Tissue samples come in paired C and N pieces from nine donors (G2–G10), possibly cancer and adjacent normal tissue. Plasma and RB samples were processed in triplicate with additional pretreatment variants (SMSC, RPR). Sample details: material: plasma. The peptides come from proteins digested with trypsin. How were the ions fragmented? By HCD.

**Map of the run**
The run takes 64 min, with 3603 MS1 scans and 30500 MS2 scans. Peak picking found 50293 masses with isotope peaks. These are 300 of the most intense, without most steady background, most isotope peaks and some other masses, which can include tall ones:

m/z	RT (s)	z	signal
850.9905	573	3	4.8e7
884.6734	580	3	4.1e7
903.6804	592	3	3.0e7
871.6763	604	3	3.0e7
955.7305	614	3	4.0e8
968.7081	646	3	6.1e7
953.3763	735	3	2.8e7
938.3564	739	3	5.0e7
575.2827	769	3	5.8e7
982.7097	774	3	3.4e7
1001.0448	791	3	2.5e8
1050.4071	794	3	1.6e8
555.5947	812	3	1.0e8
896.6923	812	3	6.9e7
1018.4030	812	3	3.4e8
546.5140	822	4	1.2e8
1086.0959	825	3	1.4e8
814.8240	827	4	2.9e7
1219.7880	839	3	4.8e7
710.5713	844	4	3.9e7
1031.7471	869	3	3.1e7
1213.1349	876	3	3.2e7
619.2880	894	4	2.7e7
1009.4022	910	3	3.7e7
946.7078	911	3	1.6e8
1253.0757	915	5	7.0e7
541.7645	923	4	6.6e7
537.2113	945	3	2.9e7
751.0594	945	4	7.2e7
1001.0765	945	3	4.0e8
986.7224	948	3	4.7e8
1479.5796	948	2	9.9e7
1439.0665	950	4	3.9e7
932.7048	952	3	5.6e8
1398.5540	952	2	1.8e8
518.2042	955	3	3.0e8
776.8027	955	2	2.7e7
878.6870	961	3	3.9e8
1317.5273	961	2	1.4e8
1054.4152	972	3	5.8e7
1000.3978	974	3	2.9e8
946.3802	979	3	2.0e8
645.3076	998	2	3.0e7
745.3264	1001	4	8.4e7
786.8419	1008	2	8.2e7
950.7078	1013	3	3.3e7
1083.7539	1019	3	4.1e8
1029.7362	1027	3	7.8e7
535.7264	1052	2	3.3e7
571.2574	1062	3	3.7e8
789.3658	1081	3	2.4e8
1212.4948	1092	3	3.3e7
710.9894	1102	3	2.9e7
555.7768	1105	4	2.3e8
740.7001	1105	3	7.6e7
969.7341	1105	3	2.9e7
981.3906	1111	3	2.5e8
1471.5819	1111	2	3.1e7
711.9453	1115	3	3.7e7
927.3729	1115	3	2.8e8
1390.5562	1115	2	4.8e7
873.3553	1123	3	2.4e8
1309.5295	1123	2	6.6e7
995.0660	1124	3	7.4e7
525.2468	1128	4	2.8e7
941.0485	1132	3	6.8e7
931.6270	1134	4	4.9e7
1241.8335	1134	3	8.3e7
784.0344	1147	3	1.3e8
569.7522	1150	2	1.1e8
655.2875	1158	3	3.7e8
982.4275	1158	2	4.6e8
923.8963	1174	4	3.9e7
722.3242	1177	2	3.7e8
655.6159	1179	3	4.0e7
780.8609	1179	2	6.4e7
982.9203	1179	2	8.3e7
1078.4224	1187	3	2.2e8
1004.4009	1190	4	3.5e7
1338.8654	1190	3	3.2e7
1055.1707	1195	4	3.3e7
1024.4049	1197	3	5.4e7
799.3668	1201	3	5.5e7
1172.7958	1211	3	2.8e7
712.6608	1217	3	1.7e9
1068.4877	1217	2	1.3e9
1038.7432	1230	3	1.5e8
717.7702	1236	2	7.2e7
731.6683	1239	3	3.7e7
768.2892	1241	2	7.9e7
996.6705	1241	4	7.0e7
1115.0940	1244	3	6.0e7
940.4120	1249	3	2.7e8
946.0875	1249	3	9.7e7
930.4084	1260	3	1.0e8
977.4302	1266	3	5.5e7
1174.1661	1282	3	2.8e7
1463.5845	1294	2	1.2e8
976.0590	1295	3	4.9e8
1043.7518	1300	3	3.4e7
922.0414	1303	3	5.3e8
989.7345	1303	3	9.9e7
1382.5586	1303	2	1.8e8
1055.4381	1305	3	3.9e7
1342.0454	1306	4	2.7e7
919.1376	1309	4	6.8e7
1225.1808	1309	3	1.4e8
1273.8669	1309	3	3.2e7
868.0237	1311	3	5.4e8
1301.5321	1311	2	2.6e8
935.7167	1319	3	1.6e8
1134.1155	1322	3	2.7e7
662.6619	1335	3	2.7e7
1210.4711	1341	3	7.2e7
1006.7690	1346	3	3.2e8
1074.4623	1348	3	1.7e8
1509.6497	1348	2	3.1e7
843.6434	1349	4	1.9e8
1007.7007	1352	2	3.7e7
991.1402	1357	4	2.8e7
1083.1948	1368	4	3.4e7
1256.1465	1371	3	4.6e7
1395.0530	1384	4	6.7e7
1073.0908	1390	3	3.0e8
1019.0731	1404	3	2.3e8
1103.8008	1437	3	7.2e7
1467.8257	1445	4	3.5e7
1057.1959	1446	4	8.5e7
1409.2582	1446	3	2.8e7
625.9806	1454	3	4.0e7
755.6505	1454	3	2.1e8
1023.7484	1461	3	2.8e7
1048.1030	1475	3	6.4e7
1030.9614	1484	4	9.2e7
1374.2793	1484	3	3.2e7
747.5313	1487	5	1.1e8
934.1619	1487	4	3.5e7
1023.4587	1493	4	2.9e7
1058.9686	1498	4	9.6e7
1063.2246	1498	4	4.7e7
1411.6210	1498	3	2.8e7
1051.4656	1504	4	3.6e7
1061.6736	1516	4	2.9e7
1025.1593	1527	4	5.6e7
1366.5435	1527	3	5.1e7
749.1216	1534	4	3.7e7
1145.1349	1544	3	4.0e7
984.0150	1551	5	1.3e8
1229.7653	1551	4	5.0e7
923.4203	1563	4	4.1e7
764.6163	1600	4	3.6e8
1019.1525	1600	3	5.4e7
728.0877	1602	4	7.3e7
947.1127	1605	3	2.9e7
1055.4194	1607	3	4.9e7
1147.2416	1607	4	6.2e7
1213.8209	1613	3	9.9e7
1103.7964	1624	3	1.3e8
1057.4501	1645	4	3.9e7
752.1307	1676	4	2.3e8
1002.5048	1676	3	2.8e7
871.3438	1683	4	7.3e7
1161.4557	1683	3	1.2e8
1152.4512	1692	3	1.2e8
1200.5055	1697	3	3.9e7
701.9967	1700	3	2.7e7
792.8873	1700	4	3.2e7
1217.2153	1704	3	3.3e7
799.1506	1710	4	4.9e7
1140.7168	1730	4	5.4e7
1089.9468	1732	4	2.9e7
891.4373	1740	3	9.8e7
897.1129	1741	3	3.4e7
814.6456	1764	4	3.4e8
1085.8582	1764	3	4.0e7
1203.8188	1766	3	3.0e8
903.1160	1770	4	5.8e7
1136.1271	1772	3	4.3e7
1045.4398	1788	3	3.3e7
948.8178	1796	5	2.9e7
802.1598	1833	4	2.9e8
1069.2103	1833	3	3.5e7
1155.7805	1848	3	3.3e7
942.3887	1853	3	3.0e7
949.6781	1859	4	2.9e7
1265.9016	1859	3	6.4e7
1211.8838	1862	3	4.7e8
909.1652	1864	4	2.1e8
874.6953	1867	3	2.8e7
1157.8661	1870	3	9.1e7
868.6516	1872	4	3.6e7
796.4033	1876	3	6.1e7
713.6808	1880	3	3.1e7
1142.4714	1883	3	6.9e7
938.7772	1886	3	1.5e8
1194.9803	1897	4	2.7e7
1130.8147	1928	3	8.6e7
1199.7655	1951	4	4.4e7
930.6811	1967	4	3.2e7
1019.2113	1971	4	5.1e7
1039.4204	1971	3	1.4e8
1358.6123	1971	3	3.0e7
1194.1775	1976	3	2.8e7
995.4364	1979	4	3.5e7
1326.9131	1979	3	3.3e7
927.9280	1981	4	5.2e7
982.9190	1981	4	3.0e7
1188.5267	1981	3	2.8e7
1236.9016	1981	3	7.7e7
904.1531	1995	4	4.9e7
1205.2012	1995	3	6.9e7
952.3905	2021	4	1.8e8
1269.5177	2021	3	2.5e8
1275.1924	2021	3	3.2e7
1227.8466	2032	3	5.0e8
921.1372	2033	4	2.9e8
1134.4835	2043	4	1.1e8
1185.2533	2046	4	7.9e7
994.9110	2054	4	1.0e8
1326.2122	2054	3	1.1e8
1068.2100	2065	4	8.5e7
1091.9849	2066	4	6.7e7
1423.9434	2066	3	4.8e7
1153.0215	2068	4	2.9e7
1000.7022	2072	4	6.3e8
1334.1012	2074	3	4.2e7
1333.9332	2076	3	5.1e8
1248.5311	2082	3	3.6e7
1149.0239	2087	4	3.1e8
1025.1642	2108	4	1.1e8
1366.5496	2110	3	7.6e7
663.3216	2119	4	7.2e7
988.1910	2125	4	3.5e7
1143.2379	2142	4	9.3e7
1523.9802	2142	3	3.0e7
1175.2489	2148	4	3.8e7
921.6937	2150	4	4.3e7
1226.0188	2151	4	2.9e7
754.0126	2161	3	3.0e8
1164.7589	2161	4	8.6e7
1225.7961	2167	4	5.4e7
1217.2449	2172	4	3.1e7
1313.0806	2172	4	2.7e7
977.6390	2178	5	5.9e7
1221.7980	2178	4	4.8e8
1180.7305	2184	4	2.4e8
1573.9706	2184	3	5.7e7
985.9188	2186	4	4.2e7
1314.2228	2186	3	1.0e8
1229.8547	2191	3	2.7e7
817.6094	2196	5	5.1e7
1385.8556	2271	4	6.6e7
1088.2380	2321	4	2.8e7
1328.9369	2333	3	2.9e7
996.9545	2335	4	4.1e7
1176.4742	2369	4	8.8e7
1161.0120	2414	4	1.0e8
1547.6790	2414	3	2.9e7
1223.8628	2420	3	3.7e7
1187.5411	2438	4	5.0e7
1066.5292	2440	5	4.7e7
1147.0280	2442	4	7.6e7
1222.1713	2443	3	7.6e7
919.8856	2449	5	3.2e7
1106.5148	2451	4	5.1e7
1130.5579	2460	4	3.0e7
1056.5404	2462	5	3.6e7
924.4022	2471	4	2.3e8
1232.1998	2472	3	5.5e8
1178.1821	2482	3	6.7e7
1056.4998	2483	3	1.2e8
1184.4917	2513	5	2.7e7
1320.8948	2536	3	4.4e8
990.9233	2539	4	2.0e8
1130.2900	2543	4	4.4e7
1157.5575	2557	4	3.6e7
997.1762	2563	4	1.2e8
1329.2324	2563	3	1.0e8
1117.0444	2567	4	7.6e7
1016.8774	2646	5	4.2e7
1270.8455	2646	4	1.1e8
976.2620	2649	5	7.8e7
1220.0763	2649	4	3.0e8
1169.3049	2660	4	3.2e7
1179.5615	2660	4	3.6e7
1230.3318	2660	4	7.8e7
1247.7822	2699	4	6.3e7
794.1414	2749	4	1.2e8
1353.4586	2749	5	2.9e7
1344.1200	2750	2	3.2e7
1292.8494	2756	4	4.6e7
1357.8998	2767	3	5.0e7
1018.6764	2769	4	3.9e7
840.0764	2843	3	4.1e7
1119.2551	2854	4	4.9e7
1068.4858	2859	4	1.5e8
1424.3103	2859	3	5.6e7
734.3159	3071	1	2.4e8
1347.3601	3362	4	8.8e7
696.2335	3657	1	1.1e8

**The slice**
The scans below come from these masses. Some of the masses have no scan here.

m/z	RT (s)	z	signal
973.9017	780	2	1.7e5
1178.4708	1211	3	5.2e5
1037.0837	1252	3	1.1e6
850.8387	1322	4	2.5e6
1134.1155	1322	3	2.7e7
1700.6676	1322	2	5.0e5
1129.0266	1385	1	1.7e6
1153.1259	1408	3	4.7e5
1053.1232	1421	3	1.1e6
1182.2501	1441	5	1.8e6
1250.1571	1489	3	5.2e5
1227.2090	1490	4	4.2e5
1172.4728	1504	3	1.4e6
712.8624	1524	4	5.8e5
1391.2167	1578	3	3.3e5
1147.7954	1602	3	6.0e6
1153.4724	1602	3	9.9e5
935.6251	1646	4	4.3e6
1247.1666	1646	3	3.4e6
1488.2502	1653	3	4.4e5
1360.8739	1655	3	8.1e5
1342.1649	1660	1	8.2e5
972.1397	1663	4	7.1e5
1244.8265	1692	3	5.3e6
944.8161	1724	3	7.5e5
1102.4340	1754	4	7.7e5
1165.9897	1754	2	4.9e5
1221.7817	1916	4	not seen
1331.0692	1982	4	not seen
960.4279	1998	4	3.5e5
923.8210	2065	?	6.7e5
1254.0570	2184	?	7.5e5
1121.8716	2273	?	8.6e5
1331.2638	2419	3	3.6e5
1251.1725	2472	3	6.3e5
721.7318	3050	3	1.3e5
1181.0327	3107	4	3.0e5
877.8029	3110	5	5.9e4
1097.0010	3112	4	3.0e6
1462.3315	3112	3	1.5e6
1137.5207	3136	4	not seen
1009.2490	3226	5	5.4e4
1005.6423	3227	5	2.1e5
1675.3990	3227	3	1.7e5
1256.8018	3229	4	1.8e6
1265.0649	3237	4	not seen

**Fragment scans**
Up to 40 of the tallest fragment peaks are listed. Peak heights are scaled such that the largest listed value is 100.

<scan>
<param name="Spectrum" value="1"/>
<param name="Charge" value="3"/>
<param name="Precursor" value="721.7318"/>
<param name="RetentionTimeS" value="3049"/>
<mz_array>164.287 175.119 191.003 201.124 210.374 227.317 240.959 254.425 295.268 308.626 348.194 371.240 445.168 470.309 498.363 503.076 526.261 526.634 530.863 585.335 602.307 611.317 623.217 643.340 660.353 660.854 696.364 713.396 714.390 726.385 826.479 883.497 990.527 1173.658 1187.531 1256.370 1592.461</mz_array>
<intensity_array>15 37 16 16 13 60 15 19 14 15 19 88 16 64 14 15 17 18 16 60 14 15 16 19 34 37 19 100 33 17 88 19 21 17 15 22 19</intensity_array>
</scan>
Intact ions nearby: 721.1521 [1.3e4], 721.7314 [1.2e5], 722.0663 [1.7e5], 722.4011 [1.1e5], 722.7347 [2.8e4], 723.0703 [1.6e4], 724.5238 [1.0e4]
Identified fragments:
| m/z | ion |
|---|---|
| 175.119 | y1 |
| 371.240 | y3 |
| 470.309 | y4 |
| 585.335 | y5 |
| 713.396 | y6 |
| 826.479 | y7 |
| 1173.658 | y10 |
| 643.340 | b6 |
| 990.527 | b9 |
| 696.364 | y6-17 |
| 348.194 | y6-18^2 |
| 201.124 | internal LS |
Possible identities:
#1 VSNQTLSLFFTVLQDVPVR [high, 90%]

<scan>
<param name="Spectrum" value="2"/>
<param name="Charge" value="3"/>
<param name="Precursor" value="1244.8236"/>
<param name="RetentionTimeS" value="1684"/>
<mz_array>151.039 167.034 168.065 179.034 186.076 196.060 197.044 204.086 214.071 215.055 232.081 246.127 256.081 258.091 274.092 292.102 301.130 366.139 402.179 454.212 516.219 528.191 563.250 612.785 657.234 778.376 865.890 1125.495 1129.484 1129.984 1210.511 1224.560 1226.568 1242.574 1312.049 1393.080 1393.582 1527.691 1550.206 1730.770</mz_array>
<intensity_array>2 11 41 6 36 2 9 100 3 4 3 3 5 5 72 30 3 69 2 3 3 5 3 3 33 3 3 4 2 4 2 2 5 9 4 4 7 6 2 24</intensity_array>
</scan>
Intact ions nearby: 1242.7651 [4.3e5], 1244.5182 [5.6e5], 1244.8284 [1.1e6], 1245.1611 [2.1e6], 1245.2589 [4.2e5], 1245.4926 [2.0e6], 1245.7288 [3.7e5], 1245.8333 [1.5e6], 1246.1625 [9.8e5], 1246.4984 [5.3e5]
Identified fragments:
| m/z | ion |
|---|---|
| 778.376 | y7 |
| 402.179 | b3 |
| 1210.511 | b10 |
| 246.127 | a2 |
| 168.065 | ox HexNAc-2H2O |
| 186.076 | ox HexNAc-H2O |
| 204.086 | ox HexNAc |
| 274.092 | ox NeuAc-H2O |
| 292.102 | ox NeuAc |
| 366.139 | ox HexHexNAc |
| 528.191 | ox Hex2HexNAc |
| 657.234 | ox HexHexNAcNeuAc |
| 865.890 | Y1^2 |
| 1129.484 | Y4^2 |
| 1527.691 | Y0 |
| 1730.770 | Y1 |
| 1129.984 | Y4^2+i |
Possible identities:
#1 C[Carbamidomethyl]IQAN[Glycan:HexNAc4Hex5NeuAc2]YSLMENGK [high, 90%]

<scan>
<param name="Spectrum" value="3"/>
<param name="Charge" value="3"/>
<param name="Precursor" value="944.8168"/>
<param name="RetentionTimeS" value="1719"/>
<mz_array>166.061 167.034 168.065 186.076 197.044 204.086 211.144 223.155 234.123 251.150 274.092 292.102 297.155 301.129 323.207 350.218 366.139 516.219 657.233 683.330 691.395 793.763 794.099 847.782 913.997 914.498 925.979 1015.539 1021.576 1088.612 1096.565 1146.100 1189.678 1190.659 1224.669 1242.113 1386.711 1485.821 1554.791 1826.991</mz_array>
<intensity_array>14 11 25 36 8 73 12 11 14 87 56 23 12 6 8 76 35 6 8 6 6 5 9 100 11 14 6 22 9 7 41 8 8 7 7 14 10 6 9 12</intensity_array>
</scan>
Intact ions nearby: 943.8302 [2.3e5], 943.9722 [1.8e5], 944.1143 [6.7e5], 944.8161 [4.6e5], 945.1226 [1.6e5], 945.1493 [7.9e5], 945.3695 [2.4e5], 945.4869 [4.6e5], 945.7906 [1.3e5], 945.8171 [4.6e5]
Identified fragments: none
Possible identities: no peptide assigned

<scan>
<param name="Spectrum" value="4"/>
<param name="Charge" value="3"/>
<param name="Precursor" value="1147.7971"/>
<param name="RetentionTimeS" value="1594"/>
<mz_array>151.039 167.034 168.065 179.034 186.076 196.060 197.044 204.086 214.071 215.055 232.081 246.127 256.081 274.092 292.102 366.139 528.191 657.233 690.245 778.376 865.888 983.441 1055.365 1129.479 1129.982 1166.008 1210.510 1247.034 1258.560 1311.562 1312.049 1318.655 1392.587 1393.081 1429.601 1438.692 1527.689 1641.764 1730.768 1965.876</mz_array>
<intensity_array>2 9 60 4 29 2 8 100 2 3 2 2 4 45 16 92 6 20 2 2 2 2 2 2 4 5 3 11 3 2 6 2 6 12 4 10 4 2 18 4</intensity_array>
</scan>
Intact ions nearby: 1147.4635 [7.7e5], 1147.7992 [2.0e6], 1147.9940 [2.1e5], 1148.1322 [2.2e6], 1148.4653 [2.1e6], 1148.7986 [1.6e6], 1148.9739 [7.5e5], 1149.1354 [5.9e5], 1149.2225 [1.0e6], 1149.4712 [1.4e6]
Identified fragments: none
Possible identities: unassigned

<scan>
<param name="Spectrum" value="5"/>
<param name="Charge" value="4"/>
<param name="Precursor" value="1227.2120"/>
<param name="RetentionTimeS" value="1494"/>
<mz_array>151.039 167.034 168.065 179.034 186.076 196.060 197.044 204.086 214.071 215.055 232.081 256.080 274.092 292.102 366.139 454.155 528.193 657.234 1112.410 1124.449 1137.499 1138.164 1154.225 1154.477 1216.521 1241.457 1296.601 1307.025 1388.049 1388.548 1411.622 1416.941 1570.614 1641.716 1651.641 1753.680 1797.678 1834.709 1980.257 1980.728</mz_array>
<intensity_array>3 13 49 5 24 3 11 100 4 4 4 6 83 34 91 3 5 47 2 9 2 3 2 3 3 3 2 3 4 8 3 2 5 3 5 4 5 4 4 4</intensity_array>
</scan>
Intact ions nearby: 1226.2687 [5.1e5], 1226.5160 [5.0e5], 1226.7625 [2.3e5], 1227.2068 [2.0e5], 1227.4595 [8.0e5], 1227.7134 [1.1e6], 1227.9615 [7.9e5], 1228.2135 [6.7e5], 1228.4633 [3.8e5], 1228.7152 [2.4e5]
Identified fragments: none
Possible identities: not identified

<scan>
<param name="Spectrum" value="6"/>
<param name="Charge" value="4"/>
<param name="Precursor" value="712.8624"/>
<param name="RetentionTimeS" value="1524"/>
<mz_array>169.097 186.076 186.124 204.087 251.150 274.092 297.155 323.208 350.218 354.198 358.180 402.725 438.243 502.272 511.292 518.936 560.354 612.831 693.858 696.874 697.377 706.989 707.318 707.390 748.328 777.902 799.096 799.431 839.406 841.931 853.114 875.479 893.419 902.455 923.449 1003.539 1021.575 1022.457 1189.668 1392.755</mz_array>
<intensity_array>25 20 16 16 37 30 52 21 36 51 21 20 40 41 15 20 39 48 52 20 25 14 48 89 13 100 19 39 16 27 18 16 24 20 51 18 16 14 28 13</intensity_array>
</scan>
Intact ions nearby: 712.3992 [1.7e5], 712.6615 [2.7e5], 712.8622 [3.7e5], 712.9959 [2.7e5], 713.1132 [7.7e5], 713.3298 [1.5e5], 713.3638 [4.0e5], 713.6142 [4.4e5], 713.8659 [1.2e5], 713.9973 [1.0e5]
Identified fragments:
| m/z | ion |
|---|---|
| 1021.575 | y9 |
| 511.292 | y9^2 |
| 1189.668 | y11 |
| 251.150 | b2 |
| 350.218 | b3 |
| 560.354 | b5 |
| 707.390 | b6 |
| 354.198 | b6^2 |
| 402.725 | b7^2 |
| 875.479 | b8 |
| 438.243 | b8^2 |
| 1003.539 | b9 |
| 502.272 | b9^2 |
| 186.076 | ox HexNAc-H2O |
| 204.087 | ox HexNAc |
| 274.092 | ox NeuAc-H2O |
| 799.096 | Y1^3 |
| 169.097 | internal PA |
| 297.155 | internal PAQ |
| 323.208 | internal PPK |
| 358.180 | internal PLM[Oxidation] |
| 799.431 | Y1^3+i |
Possible identities:
#1 LHVPLM[Oxidation]PAQPAPPKPQPTTR and O-linked sugar of composition HexNAc1Hex1NeuAc1 (+656.228 Da), position not fixed by the fragments [high, 90%]

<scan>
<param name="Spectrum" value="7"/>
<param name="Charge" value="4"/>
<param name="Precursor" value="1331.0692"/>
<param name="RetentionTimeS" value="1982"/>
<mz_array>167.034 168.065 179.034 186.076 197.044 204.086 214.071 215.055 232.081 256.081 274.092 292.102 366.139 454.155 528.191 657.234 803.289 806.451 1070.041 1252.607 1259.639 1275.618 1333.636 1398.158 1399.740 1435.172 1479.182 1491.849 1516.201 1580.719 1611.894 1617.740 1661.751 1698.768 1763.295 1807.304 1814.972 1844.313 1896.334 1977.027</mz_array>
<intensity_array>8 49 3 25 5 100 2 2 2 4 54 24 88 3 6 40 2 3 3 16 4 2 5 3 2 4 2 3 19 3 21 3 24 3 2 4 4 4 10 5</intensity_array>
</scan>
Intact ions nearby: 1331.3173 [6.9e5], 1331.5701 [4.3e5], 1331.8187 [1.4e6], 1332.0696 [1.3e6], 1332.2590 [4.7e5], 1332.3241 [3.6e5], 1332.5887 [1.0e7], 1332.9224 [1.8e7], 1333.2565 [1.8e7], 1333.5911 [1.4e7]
Identified fragments: none
Possible identities: unidentified

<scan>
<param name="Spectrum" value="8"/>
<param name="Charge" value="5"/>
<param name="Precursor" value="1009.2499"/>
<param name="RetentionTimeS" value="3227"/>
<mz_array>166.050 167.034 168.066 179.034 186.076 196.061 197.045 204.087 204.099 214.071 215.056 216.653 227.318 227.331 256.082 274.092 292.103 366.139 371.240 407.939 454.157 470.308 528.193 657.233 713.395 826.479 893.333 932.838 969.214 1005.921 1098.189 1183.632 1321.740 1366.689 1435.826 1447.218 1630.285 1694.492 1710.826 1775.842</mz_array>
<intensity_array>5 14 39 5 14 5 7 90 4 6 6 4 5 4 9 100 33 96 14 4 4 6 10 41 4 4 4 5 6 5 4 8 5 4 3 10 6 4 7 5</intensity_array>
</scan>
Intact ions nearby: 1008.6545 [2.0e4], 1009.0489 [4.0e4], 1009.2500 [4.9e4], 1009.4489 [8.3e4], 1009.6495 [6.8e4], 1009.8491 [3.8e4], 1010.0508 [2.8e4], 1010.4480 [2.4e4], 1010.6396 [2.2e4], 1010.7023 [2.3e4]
Identified fragments:
| m/z | ion |
|---|---|
| 371.240 | y3 |
| 470.308 | y4 |
| 713.395 | y6 |
| 826.479 | y7 |
| 168.066 | ox HexNAc-2H2O |
| 186.076 | ox HexNAc-H2O |
| 204.087 | ox HexNAc |
| 274.092 | ox NeuAc-H2O |
| 292.103 | ox NeuAc |
| 366.139 | ox HexHexNAc |
| 528.193 | ox Hex2HexNAc |
| 657.233 | ox HexHexNAcNeuAc |
| 1183.632 | Y1^2 |
| 1447.218 | Y4^2 |
Possible identities:
#1 VSNQTLSLFFTVLQDVPVR plus an N-glycan near 2879 Da; its composition is open [high, 90%]

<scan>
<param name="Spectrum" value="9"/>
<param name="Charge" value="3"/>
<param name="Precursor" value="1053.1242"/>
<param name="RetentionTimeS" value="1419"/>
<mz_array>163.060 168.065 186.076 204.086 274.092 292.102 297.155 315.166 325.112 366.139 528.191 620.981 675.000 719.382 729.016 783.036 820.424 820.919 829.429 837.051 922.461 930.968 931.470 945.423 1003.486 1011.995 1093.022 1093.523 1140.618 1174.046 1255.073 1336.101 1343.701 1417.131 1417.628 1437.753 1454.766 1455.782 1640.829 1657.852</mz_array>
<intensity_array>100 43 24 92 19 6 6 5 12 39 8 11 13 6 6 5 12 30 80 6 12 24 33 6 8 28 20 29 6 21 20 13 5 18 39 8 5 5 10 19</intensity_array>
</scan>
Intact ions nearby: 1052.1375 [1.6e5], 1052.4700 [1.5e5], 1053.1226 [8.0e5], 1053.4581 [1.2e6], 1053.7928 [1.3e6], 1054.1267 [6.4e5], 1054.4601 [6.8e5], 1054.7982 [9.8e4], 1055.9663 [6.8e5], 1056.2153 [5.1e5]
Identified fragments: none
Possible identities: no confident match

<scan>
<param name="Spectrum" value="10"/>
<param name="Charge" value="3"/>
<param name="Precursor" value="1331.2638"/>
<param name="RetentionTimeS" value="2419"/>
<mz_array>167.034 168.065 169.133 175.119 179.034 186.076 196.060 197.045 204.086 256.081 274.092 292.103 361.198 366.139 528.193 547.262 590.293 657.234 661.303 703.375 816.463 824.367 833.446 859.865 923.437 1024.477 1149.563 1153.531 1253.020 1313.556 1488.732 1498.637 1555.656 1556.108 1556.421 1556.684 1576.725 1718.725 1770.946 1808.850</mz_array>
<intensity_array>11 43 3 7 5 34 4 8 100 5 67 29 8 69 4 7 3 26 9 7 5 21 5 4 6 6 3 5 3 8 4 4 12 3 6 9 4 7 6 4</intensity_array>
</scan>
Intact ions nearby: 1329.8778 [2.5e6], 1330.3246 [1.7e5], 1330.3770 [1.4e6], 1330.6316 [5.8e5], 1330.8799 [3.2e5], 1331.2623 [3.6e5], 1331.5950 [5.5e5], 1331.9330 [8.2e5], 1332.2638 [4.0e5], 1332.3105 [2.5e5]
Identified fragments:
| m/z | ion |
|---|---|
| 175.119 | y1 |
| 361.198 | y2 |
| 547.262 | y4 |
| 661.303 | y5 |
| 824.367 | y6 |
| 923.437 | y7 |
| 1024.477 | y8 |
| 1153.531 | y9 |
| 1313.556 | y10 |
| 1498.637 | y12 |
| 1555.656 | y13 |
| 1718.725 | y14 |
| 859.865 | y14^2 |
| 590.293 | b6 |
| 703.375 | b7 |
| 816.463 | b8 |
| 1488.732 | b14 |
Possible identities:
#1 AALGYNILTQEDAQSVYDASYYGGQC[Carbamidomethyl]ETVYNGEWR [high, 90%]

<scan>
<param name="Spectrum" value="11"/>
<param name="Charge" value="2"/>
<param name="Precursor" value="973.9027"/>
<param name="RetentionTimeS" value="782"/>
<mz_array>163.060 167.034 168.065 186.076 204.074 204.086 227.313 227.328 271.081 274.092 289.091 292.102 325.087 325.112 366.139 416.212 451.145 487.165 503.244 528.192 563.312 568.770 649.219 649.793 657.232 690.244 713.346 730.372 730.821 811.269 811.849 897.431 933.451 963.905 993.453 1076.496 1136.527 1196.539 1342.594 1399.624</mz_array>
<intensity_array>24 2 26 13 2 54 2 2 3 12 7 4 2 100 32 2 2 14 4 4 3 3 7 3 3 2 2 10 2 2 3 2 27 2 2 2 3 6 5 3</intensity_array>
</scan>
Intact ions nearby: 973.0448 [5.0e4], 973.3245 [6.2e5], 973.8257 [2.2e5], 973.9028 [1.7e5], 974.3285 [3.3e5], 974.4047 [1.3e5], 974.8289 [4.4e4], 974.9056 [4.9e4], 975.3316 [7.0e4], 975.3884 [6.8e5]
Identified fragments:
| m/z | ion |
|---|---|
| 416.212 | y4 |
| 503.244 | y5 |
| 168.065 | ox HexNAc-2H2O |
| 186.076 | ox HexNAc-H2O |
| 204.086 | ox HexNAc |
| 366.139 | ox HexHexNAc |
| 528.192 | ox Hex2HexNAc |
| 568.770 | Y2^2 |
| 649.793 | Y3^2 |
| 730.372 | Y0 |
| 730.821 | Y4^2 |
| 811.849 | Y5^2 |
| 933.451 | Y1 |
| 1136.527 | Y2 |
Possible identities:
#1 NLSGPDK plus an N-glycan near 1216 Da; its composition is open [high, 90%]

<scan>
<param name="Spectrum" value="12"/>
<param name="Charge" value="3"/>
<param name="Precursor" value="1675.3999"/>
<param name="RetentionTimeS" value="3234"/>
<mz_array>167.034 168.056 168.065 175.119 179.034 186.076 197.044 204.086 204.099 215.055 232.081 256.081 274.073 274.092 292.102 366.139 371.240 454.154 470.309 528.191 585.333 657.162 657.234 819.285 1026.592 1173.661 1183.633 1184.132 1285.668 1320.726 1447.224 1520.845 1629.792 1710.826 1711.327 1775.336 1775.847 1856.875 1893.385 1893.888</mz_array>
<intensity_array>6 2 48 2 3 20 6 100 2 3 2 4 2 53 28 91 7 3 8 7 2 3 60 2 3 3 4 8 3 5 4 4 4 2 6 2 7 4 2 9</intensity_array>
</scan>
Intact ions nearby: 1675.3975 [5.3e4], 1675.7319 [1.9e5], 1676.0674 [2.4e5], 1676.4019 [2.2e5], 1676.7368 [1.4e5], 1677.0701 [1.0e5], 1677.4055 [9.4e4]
Identified fragments:
| m/z | ion |
|---|---|
| 175.119 | y1 |
| 371.240 | y3 |
| 470.309 | y4 |
| 585.333 | y5 |
| 1026.592 | y9 |
| 1173.661 | y10 |
| 1320.726 | y11 |
| 1520.845 | y13 |
| 168.065 | ox HexNAc-2H2O |
| 186.076 | ox HexNAc-H2O |
| 204.086 | ox HexNAc |
| 274.092 | ox NeuAc-H2O |
| 292.102 | ox NeuAc |
| 366.139 | ox HexHexNAc |
| 528.191 | ox Hex2HexNAc |
| 657.234 | ox HexHexNAcNeuAc |
| 1183.633 | Y1^2 |
| 1447.224 | Y4^2 |
| 1184.132 | Y1^2+i |
Possible identities:
#1 VSN[Glycan:HexNAc5Hex6NeuAc3]QTLSLFFTVLQDVPVR [high, 90%]

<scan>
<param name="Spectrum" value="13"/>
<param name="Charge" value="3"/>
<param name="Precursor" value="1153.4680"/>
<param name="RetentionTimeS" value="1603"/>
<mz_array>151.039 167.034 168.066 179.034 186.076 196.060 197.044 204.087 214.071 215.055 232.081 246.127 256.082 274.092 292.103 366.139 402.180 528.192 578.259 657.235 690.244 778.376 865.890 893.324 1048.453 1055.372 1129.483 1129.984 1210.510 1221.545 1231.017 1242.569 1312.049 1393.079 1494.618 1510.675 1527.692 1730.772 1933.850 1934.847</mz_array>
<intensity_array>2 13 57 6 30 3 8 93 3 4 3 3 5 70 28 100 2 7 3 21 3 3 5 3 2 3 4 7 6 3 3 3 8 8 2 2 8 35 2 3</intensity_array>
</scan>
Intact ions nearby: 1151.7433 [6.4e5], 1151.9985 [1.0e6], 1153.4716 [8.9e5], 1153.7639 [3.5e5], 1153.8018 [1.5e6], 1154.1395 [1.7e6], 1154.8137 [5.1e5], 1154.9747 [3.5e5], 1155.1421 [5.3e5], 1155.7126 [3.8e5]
Identified fragments:
| m/z | ion |
|---|---|
| 578.259 | y5 |
| 778.376 | y7 |
| 402.180 | b3 |
| 1210.510 | b10 |
| 246.127 | a2 |
| 168.066 | ox HexNAc-2H2O |
| 186.076 | ox HexNAc-H2O |
| 204.087 | ox HexNAc |
| 366.139 | ox HexHexNAc |
| 528.192 | ox Hex2HexNAc |
| 865.890 | Y1^2 |
| 1048.453 | Y3^2 |
| 1129.483 | Y4^2 |
| 1527.692 | Y0 |
| 1730.772 | Y1 |
| 1933.850 | Y2 |
| 1129.984 | Y4^2+i |
| 1934.847 | Y2+i |
Possible identities:
#1 C[Carbamidomethyl]IQANYSLMENGK, glycosylated (about 1931 Da of glycan, composition uncertain) [high, 90%]

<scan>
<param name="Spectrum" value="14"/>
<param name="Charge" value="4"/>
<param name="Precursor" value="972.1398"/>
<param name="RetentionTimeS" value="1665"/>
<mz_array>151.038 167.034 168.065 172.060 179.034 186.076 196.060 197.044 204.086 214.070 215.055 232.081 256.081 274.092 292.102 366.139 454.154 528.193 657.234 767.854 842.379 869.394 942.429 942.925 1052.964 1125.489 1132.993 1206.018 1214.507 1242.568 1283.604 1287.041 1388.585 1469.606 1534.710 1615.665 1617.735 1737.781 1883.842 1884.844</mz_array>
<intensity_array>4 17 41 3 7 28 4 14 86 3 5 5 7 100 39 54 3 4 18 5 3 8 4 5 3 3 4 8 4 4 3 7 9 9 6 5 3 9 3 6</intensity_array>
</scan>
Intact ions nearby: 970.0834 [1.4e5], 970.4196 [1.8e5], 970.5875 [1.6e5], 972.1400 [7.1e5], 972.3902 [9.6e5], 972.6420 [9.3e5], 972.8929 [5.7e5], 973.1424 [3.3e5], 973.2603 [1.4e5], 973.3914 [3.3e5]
Identified fragments: none
Possible identities: not identified

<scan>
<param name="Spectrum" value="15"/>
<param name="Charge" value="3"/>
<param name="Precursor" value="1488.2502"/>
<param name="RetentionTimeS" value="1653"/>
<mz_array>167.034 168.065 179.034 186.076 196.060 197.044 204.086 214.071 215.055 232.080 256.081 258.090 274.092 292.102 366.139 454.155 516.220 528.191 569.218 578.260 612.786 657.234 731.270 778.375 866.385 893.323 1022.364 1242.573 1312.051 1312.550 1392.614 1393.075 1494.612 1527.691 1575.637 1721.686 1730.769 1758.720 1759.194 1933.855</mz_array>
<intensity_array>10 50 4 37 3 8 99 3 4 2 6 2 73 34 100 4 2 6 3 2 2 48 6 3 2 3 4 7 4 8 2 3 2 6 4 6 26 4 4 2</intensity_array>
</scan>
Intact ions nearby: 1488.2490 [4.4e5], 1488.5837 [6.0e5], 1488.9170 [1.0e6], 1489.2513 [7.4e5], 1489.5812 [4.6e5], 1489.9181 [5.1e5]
Identified fragments: none
Possible identities: no confident match

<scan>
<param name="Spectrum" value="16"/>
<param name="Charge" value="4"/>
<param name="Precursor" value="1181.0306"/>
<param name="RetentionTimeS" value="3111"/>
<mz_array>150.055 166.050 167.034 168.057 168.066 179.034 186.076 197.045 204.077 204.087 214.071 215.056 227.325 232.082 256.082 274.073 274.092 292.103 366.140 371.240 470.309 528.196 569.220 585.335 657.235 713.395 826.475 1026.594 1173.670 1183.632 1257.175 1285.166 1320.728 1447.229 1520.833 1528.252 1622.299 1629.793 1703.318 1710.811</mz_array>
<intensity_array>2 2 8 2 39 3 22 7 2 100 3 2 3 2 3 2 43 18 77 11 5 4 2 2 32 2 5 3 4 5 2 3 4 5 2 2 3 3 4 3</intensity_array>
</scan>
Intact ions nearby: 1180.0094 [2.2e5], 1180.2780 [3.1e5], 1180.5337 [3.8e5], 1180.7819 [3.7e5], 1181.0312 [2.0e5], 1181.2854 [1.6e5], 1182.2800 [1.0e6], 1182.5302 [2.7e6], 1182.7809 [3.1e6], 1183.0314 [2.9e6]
Identified fragments:
| m/z | ion |
|---|---|
| 371.240 | y3 |
| 470.309 | y4 |
| 585.335 | y5 |
| 713.395 | y6 |
| 826.475 | y7 |
| 1026.594 | y9 |
| 1173.670 | y10 |
| 1320.728 | y11 |
| 1520.833 | y13 |
| 168.066 | ox HexNAc-2H2O |
| 186.076 | ox HexNAc-H2O |
| 204.087 | ox HexNAc |
| 366.140 | ox HexHexNAc |
| 528.196 | ox Hex2HexNAc |
| 1183.632 | Y1^2 |
| 1285.166 | Y2^2 |
| 1447.229 | Y4^2 |
| 1528.252 | Y5^2 |
Possible identities:
#1 VSNQTLSLFFTVLQDVPVR plus an N-glycan near 2556 Da; its composition is open, taking the precursor as the M+2 isotope peak [high, 90%]

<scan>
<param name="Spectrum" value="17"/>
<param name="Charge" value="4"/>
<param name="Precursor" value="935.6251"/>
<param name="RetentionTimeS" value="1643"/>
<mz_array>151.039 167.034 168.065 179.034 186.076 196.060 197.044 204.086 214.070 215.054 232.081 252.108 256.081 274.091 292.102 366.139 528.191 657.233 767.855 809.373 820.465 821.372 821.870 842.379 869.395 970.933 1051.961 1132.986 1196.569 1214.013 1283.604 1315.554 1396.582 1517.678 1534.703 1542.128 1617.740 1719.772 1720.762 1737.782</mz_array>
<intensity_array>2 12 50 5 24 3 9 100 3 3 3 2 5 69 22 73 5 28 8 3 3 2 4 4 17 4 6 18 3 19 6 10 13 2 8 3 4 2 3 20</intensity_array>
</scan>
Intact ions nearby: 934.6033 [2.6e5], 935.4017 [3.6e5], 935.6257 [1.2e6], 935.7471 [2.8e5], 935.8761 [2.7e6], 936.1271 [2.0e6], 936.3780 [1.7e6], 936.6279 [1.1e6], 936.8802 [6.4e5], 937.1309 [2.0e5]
Identified fragments:
| m/z | ion |
|---|---|
| 820.465 | y7 |
| 1196.569 | y10 |
| 1283.604 | y11 |
| 252.108 | b2 |
| 168.065 | ox HexNAc-2H2O |
| 186.076 | ox HexNAc-H2O |
| 204.086 | ox HexNAc |
| 274.091 | ox NeuAc-H2O |
| 292.102 | ox NeuAc |
| 366.139 | ox HexHexNAc |
| 528.191 | ox Hex2HexNAc |
| 657.233 | ox HexHexNAcNeuAc |
| 767.855 | Y0^2 |
| 869.395 | Y1^2 |
| 970.933 | Y2^2 |
| 1051.961 | Y3^2 |
| 1132.986 | Y4^2 |
| 1214.013 | Y5^2 |
| 1534.703 | Y0 |
| 1737.782 | Y1 |
Possible identities:
#1 N[Glycan:HexNAc4Hex5NeuAc2]HSC[Carbamidomethyl]SEGQISIFR [high, 90%]

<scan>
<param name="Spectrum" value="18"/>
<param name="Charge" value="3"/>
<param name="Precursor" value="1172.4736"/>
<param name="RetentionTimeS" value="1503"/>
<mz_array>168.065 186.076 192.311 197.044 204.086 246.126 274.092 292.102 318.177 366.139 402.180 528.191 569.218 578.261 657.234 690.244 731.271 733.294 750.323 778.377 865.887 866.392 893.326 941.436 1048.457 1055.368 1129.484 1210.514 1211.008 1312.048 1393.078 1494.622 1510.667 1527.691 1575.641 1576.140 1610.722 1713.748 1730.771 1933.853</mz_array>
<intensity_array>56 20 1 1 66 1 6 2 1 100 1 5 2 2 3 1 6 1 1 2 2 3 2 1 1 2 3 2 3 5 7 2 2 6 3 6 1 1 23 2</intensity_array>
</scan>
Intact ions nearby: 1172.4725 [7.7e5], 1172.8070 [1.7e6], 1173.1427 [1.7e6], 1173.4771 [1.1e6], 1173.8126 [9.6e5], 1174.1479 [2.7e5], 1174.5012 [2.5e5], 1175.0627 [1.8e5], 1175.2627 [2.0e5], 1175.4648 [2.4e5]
Identified fragments:
| m/z | ion |
|---|---|
| 318.177 | y3 |
| 578.261 | y5 |
| 778.377 | y7 |
| 941.436 | y8 |
| 402.180 | b3 |
| 750.323 | b6 |
| 1210.514 | b10 |
| 733.294 | b6-17 |
| 246.126 | a2 |
| 168.065 | ox HexNAc-2H2O |
| 186.076 | ox HexNAc-H2O |
| 204.086 | ox HexNAc |
| 366.139 | ox HexHexNAc |
| 528.191 | ox Hex2HexNAc |
| 865.887 | Y1^2 |
| 1048.457 | Y3^2 |
| 1129.484 | Y4^2 |
| 1527.691 | Y0 |
| 1730.771 | Y1 |
| 1933.853 | Y2 |
| 866.392 | Y1^2+i |
Possible identities:
#1 C[Carbamidomethyl]IQANYSLMENGK carrying about 1988 Da of N-glycan of unsettled composition [high, 90%]

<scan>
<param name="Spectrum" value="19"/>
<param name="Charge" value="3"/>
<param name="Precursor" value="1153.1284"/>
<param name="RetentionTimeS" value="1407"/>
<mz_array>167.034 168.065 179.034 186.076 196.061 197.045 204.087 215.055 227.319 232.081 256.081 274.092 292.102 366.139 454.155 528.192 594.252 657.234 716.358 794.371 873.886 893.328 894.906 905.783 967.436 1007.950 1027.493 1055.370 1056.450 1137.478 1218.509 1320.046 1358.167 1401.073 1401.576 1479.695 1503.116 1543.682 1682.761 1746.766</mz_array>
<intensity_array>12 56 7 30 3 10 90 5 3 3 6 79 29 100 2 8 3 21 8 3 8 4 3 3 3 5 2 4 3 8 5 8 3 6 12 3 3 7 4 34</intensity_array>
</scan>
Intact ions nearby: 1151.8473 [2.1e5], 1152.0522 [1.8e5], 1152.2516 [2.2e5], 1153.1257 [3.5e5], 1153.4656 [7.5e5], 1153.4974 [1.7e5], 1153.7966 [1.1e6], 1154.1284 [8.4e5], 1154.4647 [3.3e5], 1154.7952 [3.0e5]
Identified fragments: none
Possible identities: not identified

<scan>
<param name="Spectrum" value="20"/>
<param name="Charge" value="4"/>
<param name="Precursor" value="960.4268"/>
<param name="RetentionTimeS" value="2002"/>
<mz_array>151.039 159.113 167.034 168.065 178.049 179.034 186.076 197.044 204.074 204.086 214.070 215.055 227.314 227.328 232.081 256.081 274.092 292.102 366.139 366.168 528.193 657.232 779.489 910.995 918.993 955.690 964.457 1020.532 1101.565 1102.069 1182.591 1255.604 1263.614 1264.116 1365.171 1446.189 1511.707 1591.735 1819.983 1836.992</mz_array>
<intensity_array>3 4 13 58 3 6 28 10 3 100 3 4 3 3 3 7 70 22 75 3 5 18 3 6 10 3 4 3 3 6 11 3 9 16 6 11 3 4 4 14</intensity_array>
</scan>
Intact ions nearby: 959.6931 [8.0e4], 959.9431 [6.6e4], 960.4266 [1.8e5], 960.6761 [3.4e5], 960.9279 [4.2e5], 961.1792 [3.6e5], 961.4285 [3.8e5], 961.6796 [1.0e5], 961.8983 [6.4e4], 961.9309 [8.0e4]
Identified fragments: none
Possible identities: unassigned

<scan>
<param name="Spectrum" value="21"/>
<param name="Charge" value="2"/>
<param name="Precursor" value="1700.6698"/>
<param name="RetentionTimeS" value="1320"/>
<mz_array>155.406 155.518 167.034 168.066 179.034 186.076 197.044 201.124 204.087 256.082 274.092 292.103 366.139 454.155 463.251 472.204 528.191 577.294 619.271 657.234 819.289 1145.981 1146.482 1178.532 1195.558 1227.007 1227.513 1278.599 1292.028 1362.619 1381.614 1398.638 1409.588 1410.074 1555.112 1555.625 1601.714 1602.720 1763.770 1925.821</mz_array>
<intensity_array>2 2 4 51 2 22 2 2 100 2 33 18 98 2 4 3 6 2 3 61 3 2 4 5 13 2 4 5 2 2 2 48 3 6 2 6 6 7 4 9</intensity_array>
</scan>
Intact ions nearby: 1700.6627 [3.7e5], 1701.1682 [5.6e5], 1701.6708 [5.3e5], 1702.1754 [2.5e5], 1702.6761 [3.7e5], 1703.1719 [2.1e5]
Identified fragments:
| m/z | ion |
|---|---|
| 463.251 | y4 |
| 577.294 | y5 |
| 472.204 | b4 |
| 619.271 | b5 |
| 201.124 | a2 |
| 168.066 | ox HexNAc-2H2O |
| 186.076 | ox HexNAc-H2O |
| 204.087 | ox HexNAc |
| 274.092 | ox NeuAc-H2O |
| 292.103 | ox NeuAc |
| 366.139 | ox HexHexNAc |
| 528.191 | ox Hex2HexNAc |
| 657.234 | ox HexHexNAcNeuAc |
| 1195.558 | Y0 |
| 1398.638 | Y1 |
| 1601.714 | Y2 |
| 1763.770 | Y3 |
| 1925.821 | Y4 |
| 1602.720 | Y2+i |
Possible identities:
#1 DIENFN[Glycan:HexNAc4Hex5NeuAc2]STQK [high, 90%]

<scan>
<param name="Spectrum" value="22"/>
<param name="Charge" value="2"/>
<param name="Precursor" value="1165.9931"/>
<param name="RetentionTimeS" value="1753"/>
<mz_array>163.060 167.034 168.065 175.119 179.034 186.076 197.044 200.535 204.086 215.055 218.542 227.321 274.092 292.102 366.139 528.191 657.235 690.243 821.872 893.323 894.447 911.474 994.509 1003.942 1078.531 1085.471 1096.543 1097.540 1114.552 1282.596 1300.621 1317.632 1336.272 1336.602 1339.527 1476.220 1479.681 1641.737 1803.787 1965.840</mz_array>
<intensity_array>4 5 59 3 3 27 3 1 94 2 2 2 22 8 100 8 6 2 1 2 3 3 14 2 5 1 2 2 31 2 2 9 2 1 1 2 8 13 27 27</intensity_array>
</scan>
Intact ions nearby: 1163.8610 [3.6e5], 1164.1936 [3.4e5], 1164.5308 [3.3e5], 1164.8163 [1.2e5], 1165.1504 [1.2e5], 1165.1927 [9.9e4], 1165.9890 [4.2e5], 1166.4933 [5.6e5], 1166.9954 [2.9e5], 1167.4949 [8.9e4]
Identified fragments: none
Possible identities: no reliable match

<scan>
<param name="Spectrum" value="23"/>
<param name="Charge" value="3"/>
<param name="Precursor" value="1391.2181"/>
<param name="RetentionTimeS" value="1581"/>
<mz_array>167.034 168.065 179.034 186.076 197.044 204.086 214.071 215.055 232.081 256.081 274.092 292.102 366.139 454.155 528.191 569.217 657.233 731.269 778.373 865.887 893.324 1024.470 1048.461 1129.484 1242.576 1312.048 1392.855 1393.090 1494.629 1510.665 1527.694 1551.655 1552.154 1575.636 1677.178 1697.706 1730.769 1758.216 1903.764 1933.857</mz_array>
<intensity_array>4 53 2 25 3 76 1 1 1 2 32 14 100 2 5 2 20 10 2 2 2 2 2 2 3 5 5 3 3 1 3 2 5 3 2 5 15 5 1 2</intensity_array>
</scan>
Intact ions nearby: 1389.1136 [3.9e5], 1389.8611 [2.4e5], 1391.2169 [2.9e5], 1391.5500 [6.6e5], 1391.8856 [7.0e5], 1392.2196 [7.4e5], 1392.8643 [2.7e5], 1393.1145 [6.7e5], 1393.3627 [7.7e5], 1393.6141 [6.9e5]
Identified fragments: none
Possible identities: no confident match

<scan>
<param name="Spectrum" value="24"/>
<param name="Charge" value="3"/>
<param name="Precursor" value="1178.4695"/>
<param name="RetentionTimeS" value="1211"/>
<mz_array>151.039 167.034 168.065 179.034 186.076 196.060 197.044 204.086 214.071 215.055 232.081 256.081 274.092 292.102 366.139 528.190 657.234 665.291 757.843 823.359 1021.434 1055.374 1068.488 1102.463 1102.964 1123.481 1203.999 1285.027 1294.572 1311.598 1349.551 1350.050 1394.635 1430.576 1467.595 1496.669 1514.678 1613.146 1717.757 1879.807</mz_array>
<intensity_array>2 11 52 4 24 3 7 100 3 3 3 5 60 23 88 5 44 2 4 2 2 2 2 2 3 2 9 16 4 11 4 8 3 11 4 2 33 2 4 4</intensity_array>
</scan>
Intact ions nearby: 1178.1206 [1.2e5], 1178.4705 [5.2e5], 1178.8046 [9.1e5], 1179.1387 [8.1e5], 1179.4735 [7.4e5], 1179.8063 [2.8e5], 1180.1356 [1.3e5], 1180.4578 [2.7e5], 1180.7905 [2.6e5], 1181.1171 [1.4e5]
Identified fragments: none
Possible identities: no peptide assigned

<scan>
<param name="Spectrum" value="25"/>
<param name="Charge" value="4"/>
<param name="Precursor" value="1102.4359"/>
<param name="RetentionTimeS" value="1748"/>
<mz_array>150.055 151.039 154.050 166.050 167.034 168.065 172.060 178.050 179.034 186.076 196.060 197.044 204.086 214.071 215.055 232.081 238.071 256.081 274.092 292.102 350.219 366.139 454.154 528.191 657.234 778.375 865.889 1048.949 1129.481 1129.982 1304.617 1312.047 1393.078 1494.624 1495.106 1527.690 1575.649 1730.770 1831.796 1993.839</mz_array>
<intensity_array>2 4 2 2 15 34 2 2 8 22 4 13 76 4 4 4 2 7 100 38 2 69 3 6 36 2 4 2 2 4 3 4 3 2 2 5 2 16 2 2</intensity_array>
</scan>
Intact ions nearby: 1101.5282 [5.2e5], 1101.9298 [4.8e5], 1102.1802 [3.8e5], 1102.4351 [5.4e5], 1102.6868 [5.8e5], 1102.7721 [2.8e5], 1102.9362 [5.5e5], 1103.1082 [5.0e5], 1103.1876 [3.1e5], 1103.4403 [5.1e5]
Identified fragments: none
Possible identities: no confident match

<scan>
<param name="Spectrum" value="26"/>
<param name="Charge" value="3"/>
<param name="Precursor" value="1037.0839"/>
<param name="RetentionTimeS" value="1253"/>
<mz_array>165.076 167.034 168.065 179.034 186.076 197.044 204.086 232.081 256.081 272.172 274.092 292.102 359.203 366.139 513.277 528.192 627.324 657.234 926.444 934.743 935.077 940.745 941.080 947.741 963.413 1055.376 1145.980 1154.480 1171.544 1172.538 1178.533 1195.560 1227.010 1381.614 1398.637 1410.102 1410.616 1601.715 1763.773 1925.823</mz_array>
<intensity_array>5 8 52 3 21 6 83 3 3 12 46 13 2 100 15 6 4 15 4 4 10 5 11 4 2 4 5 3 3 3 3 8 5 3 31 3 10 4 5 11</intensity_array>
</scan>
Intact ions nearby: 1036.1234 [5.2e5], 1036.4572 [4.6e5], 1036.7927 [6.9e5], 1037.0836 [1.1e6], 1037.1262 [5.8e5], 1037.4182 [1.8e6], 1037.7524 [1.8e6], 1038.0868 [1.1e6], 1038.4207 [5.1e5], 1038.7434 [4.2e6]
Identified fragments: none
Possible identities: no peptide assigned

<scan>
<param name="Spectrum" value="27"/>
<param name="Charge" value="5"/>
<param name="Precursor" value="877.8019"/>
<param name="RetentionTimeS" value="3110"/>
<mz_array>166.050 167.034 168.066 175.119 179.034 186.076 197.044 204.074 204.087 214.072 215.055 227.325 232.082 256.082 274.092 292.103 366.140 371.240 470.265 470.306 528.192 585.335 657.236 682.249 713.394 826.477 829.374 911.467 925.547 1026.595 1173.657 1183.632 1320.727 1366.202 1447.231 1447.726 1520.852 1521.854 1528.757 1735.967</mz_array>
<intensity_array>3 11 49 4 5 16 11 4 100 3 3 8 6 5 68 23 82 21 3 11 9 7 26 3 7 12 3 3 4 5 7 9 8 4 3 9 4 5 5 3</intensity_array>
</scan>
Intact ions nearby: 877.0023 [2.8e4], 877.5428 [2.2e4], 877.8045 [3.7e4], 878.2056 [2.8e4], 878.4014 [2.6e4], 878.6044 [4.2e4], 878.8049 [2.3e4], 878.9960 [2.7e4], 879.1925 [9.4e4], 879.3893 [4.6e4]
Identified fragments:
| m/z | ion |
|---|---|
| 175.119 | y1 |
| 371.240 | y3 |
| 470.306 | y4 |
| 585.335 | y5 |
| 713.394 | y6 |
| 826.477 | y7 |
| 925.547 | y8 |
| 1026.595 | y9 |
| 1173.657 | y10 |
| 1320.727 | y11 |
| 1520.852 | y13 |
| 168.066 | ox HexNAc-2H2O |
| 186.076 | ox HexNAc-H2O |
| 204.087 | ox HexNAc |
| 274.092 | ox NeuAc-H2O |
| 292.103 | ox NeuAc |
| 366.140 | ox HexHexNAc |
| 528.192 | ox Hex2HexNAc |
| 657.236 | ox HexHexNAcNeuAc |
| 1183.632 | Y1^2 |
| 1366.202 | Y3^2 |
| 1447.231 | Y4^2 |
| 1447.726 | Y4^2+i |
| 1521.854 | y13+i |
Possible identities:
#1 VSNQTLSLFFTVLQDVPVR with an N-glycan of about 2222 Da, composition not settled [high, 90%]

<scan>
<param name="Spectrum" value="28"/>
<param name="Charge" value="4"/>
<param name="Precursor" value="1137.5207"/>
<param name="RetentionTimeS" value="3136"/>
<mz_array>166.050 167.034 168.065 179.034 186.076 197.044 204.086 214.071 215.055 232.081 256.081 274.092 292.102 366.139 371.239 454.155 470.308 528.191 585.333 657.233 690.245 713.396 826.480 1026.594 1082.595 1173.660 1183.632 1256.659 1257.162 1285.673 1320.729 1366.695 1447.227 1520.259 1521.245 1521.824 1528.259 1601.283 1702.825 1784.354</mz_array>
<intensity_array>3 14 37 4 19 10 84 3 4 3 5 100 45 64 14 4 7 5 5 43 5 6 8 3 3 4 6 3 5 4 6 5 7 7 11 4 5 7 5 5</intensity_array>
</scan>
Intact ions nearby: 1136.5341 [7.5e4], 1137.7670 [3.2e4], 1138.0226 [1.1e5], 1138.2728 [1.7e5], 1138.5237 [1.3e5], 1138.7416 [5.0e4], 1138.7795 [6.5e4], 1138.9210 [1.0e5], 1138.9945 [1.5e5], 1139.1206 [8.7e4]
Identified fragments:
| m/z | ion |
|---|---|
| 371.239 | y3 |
| 470.308 | y4 |
| 585.333 | y5 |
| 713.396 | y6 |
| 826.480 | y7 |
| 1026.594 | y9 |
| 1173.660 | y10 |
| 1320.729 | y11 |
| 168.065 | ox HexNAc-2H2O |
| 186.076 | ox HexNAc-H2O |
| 204.086 | ox HexNAc |
| 274.092 | ox NeuAc-H2O |
| 292.102 | ox NeuAc |
| 366.139 | ox HexHexNAc |
| 528.191 | ox Hex2HexNAc |
| 657.233 | ox HexHexNAcNeuAc |
| 1183.632 | Y1^2 |
| 1256.659 | Y1+Fuc^2 |
| 1447.227 | Y4^2 |
| 1528.259 | Y5^2 |
| 1257.162 | Y1+Fuc^2+i |
Possible identities:
#1 VSNQTLSLFFTVLQDVPVR plus an N-glycan near 2384 Da; its composition is open [high, 90%]

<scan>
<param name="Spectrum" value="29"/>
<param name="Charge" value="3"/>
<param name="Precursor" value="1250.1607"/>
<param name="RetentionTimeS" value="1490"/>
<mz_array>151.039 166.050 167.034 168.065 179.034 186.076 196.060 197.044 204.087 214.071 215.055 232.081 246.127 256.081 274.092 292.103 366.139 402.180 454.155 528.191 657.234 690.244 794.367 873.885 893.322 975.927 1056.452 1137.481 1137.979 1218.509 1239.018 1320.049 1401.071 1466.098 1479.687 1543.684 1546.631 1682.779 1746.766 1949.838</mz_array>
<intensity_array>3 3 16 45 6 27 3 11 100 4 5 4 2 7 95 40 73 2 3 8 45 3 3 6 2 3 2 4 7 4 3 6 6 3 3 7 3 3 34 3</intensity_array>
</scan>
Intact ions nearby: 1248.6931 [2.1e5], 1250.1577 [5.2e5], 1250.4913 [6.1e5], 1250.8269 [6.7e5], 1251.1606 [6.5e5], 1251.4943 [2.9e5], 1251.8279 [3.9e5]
Identified fragments: none
Possible identities: unassigned

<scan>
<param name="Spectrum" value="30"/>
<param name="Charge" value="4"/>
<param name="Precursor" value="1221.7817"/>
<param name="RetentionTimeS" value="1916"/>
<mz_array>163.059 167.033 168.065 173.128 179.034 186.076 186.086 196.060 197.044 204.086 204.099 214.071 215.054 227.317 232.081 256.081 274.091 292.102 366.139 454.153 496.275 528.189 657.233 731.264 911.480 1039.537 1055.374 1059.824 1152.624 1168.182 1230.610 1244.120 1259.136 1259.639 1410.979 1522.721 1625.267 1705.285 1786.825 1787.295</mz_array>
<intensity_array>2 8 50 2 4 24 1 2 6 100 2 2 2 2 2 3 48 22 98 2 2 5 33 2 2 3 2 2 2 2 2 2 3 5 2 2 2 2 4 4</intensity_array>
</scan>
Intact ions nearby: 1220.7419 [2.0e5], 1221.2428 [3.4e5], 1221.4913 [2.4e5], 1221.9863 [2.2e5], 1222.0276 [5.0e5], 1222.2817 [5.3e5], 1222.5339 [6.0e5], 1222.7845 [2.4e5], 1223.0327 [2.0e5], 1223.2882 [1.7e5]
Identified fragments: none
Possible identities: no peptide assigned

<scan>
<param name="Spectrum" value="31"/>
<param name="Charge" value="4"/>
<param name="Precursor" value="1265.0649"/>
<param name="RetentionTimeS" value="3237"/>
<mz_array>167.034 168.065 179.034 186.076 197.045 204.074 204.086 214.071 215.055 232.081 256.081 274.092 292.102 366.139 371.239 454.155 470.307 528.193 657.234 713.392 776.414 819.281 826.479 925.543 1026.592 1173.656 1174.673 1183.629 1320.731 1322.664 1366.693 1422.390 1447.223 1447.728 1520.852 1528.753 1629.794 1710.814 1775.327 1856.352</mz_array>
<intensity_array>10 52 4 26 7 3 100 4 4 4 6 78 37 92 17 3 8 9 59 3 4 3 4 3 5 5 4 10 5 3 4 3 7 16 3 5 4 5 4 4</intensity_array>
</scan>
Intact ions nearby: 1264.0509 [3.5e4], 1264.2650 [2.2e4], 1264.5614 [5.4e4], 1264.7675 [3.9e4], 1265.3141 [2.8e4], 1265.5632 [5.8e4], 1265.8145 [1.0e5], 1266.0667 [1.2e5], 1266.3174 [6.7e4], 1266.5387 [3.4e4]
Identified fragments:
| m/z | ion |
|---|---|
| 371.239 | y3 |
| 470.307 | y4 |
| 713.392 | y6 |
| 826.479 | y7 |
| 925.543 | y8 |
| 1026.592 | y9 |
| 1173.656 | y10 |
| 1320.731 | y11 |
| 1520.852 | y13 |
| 168.065 | ox HexNAc-2H2O |
| 186.076 | ox HexNAc-H2O |
| 204.086 | ox HexNAc |
| 274.092 | ox NeuAc-H2O |
| 292.102 | ox NeuAc |
| 366.139 | ox HexHexNAc |
| 528.193 | ox Hex2HexNAc |
| 657.234 | ox HexHexNAcNeuAc |
| 1183.629 | Y1^2 |
| 1447.223 | Y4^2 |
| 1447.728 | Y4^2+i |
Possible identities:
#1 VSNQTLSLFFTVLQDVPVR, glycosylated (about 2894 Da of glycan, composition uncertain) [high, 90%]

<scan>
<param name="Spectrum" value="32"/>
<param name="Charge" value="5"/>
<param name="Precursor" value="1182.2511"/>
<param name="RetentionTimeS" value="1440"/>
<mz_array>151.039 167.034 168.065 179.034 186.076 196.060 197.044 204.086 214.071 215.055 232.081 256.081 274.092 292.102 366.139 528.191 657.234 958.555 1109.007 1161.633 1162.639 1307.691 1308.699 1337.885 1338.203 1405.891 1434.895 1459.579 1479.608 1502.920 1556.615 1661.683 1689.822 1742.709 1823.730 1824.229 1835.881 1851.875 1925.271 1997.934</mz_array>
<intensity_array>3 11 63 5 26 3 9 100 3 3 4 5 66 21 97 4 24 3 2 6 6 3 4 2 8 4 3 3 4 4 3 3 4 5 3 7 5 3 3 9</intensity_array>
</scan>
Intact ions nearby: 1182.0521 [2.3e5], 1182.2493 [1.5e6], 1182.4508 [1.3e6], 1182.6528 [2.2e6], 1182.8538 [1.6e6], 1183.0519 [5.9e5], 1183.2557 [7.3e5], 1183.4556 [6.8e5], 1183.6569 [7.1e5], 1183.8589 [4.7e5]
Identified fragments: none
Possible identities: unknown

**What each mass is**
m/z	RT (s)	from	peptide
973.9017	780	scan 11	NLSGPDK with an N-glycan of about 1216 Da, composition not settled
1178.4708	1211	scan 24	no label
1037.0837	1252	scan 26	no label
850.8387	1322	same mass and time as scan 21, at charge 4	DIENFN[Glycan:HexNAc4Hex5NeuAc2]STQK
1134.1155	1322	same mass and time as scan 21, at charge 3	DIENFN[Glycan:HexNAc4Hex5NeuAc2]STQK
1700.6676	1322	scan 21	DIENFN[Glycan:HexNAc4Hex5NeuAc2]STQK
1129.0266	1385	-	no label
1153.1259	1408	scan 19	no label
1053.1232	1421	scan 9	no label
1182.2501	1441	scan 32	no label
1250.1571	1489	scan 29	no label
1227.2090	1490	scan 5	no label
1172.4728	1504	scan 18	C[Carbamidomethyl]IQANYSLMENGK plus an N-glycan near 1988 Da; its composition is open
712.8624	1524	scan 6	LHVPLM[Oxidation]PAQPAPPKPQPTTR plus O-linked sugar of composition HexNAc1Hex1NeuAc1 (+656.228 Da), site not determined
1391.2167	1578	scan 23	no label
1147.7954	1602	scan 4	no label
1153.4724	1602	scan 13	C[Carbamidomethyl]IQANYSLMENGK, glycosylated (about 1931 Da of glycan, composition uncertain)
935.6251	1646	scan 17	N[Glycan:HexNAc4Hex5NeuAc2]HSC[Carbamidomethyl]SEGQISIFR
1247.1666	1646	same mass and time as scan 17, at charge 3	N[Glycan:HexNAc4Hex5NeuAc2]HSC[Carbamidomethyl]SEGQISIFR
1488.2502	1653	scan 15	no label
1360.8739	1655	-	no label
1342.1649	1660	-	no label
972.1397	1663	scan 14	no label
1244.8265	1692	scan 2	C[Carbamidomethyl]IQAN[Glycan:HexNAc4Hex5NeuAc2]YSLMENGK
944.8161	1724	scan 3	no label
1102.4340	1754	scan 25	no label
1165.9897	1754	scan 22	no label
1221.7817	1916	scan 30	no label
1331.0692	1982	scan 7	no label
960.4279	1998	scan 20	no label
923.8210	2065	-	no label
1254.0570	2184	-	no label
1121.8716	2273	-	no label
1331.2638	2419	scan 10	AALGYNILTQEDAQSVYDASYYGGQC[Carbamidomethyl]ETVYNGEWR
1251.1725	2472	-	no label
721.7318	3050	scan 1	VSNQTLSLFFTVLQDVPVR
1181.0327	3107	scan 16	VSNQTLSLFFTVLQDVPVR with an N-glycan of about 2556 Da, composition not settled, taking the precursor as the M+2 isotope peak
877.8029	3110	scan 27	VSNQTLSLFFTVLQDVPVR plus an N-glycan near 2222 Da; its composition is open
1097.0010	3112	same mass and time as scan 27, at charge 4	VSNQTLSLFFTVLQDVPVR with an N-glycan of about 2222 Da, composition not settled
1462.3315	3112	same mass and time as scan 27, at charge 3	VSNQTLSLFFTVLQDVPVR plus an N-glycan near 2222 Da; its composition is open
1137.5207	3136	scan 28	VSNQTLSLFFTVLQDVPVR plus an N-glycan near 2384 Da; its composition is open
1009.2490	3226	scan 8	VSNQTLSLFFTVLQDVPVR carrying about 2879 Da of N-glycan of unsettled composition
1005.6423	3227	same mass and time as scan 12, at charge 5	VSN[Glycan:HexNAc5Hex6NeuAc3]QTLSLFFTVLQDVPVR
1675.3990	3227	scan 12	VSN[Glycan:HexNAc5Hex6NeuAc3]QTLSLFFTVLQDVPVR
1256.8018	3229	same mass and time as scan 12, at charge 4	VSN[Glycan:HexNAc5Hex6NeuAc3]QTLSLFFTVLQDVPVR
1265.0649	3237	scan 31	VSNQTLSLFFTVLQDVPVR plus an N-glycan near 2894 Da; its composition is open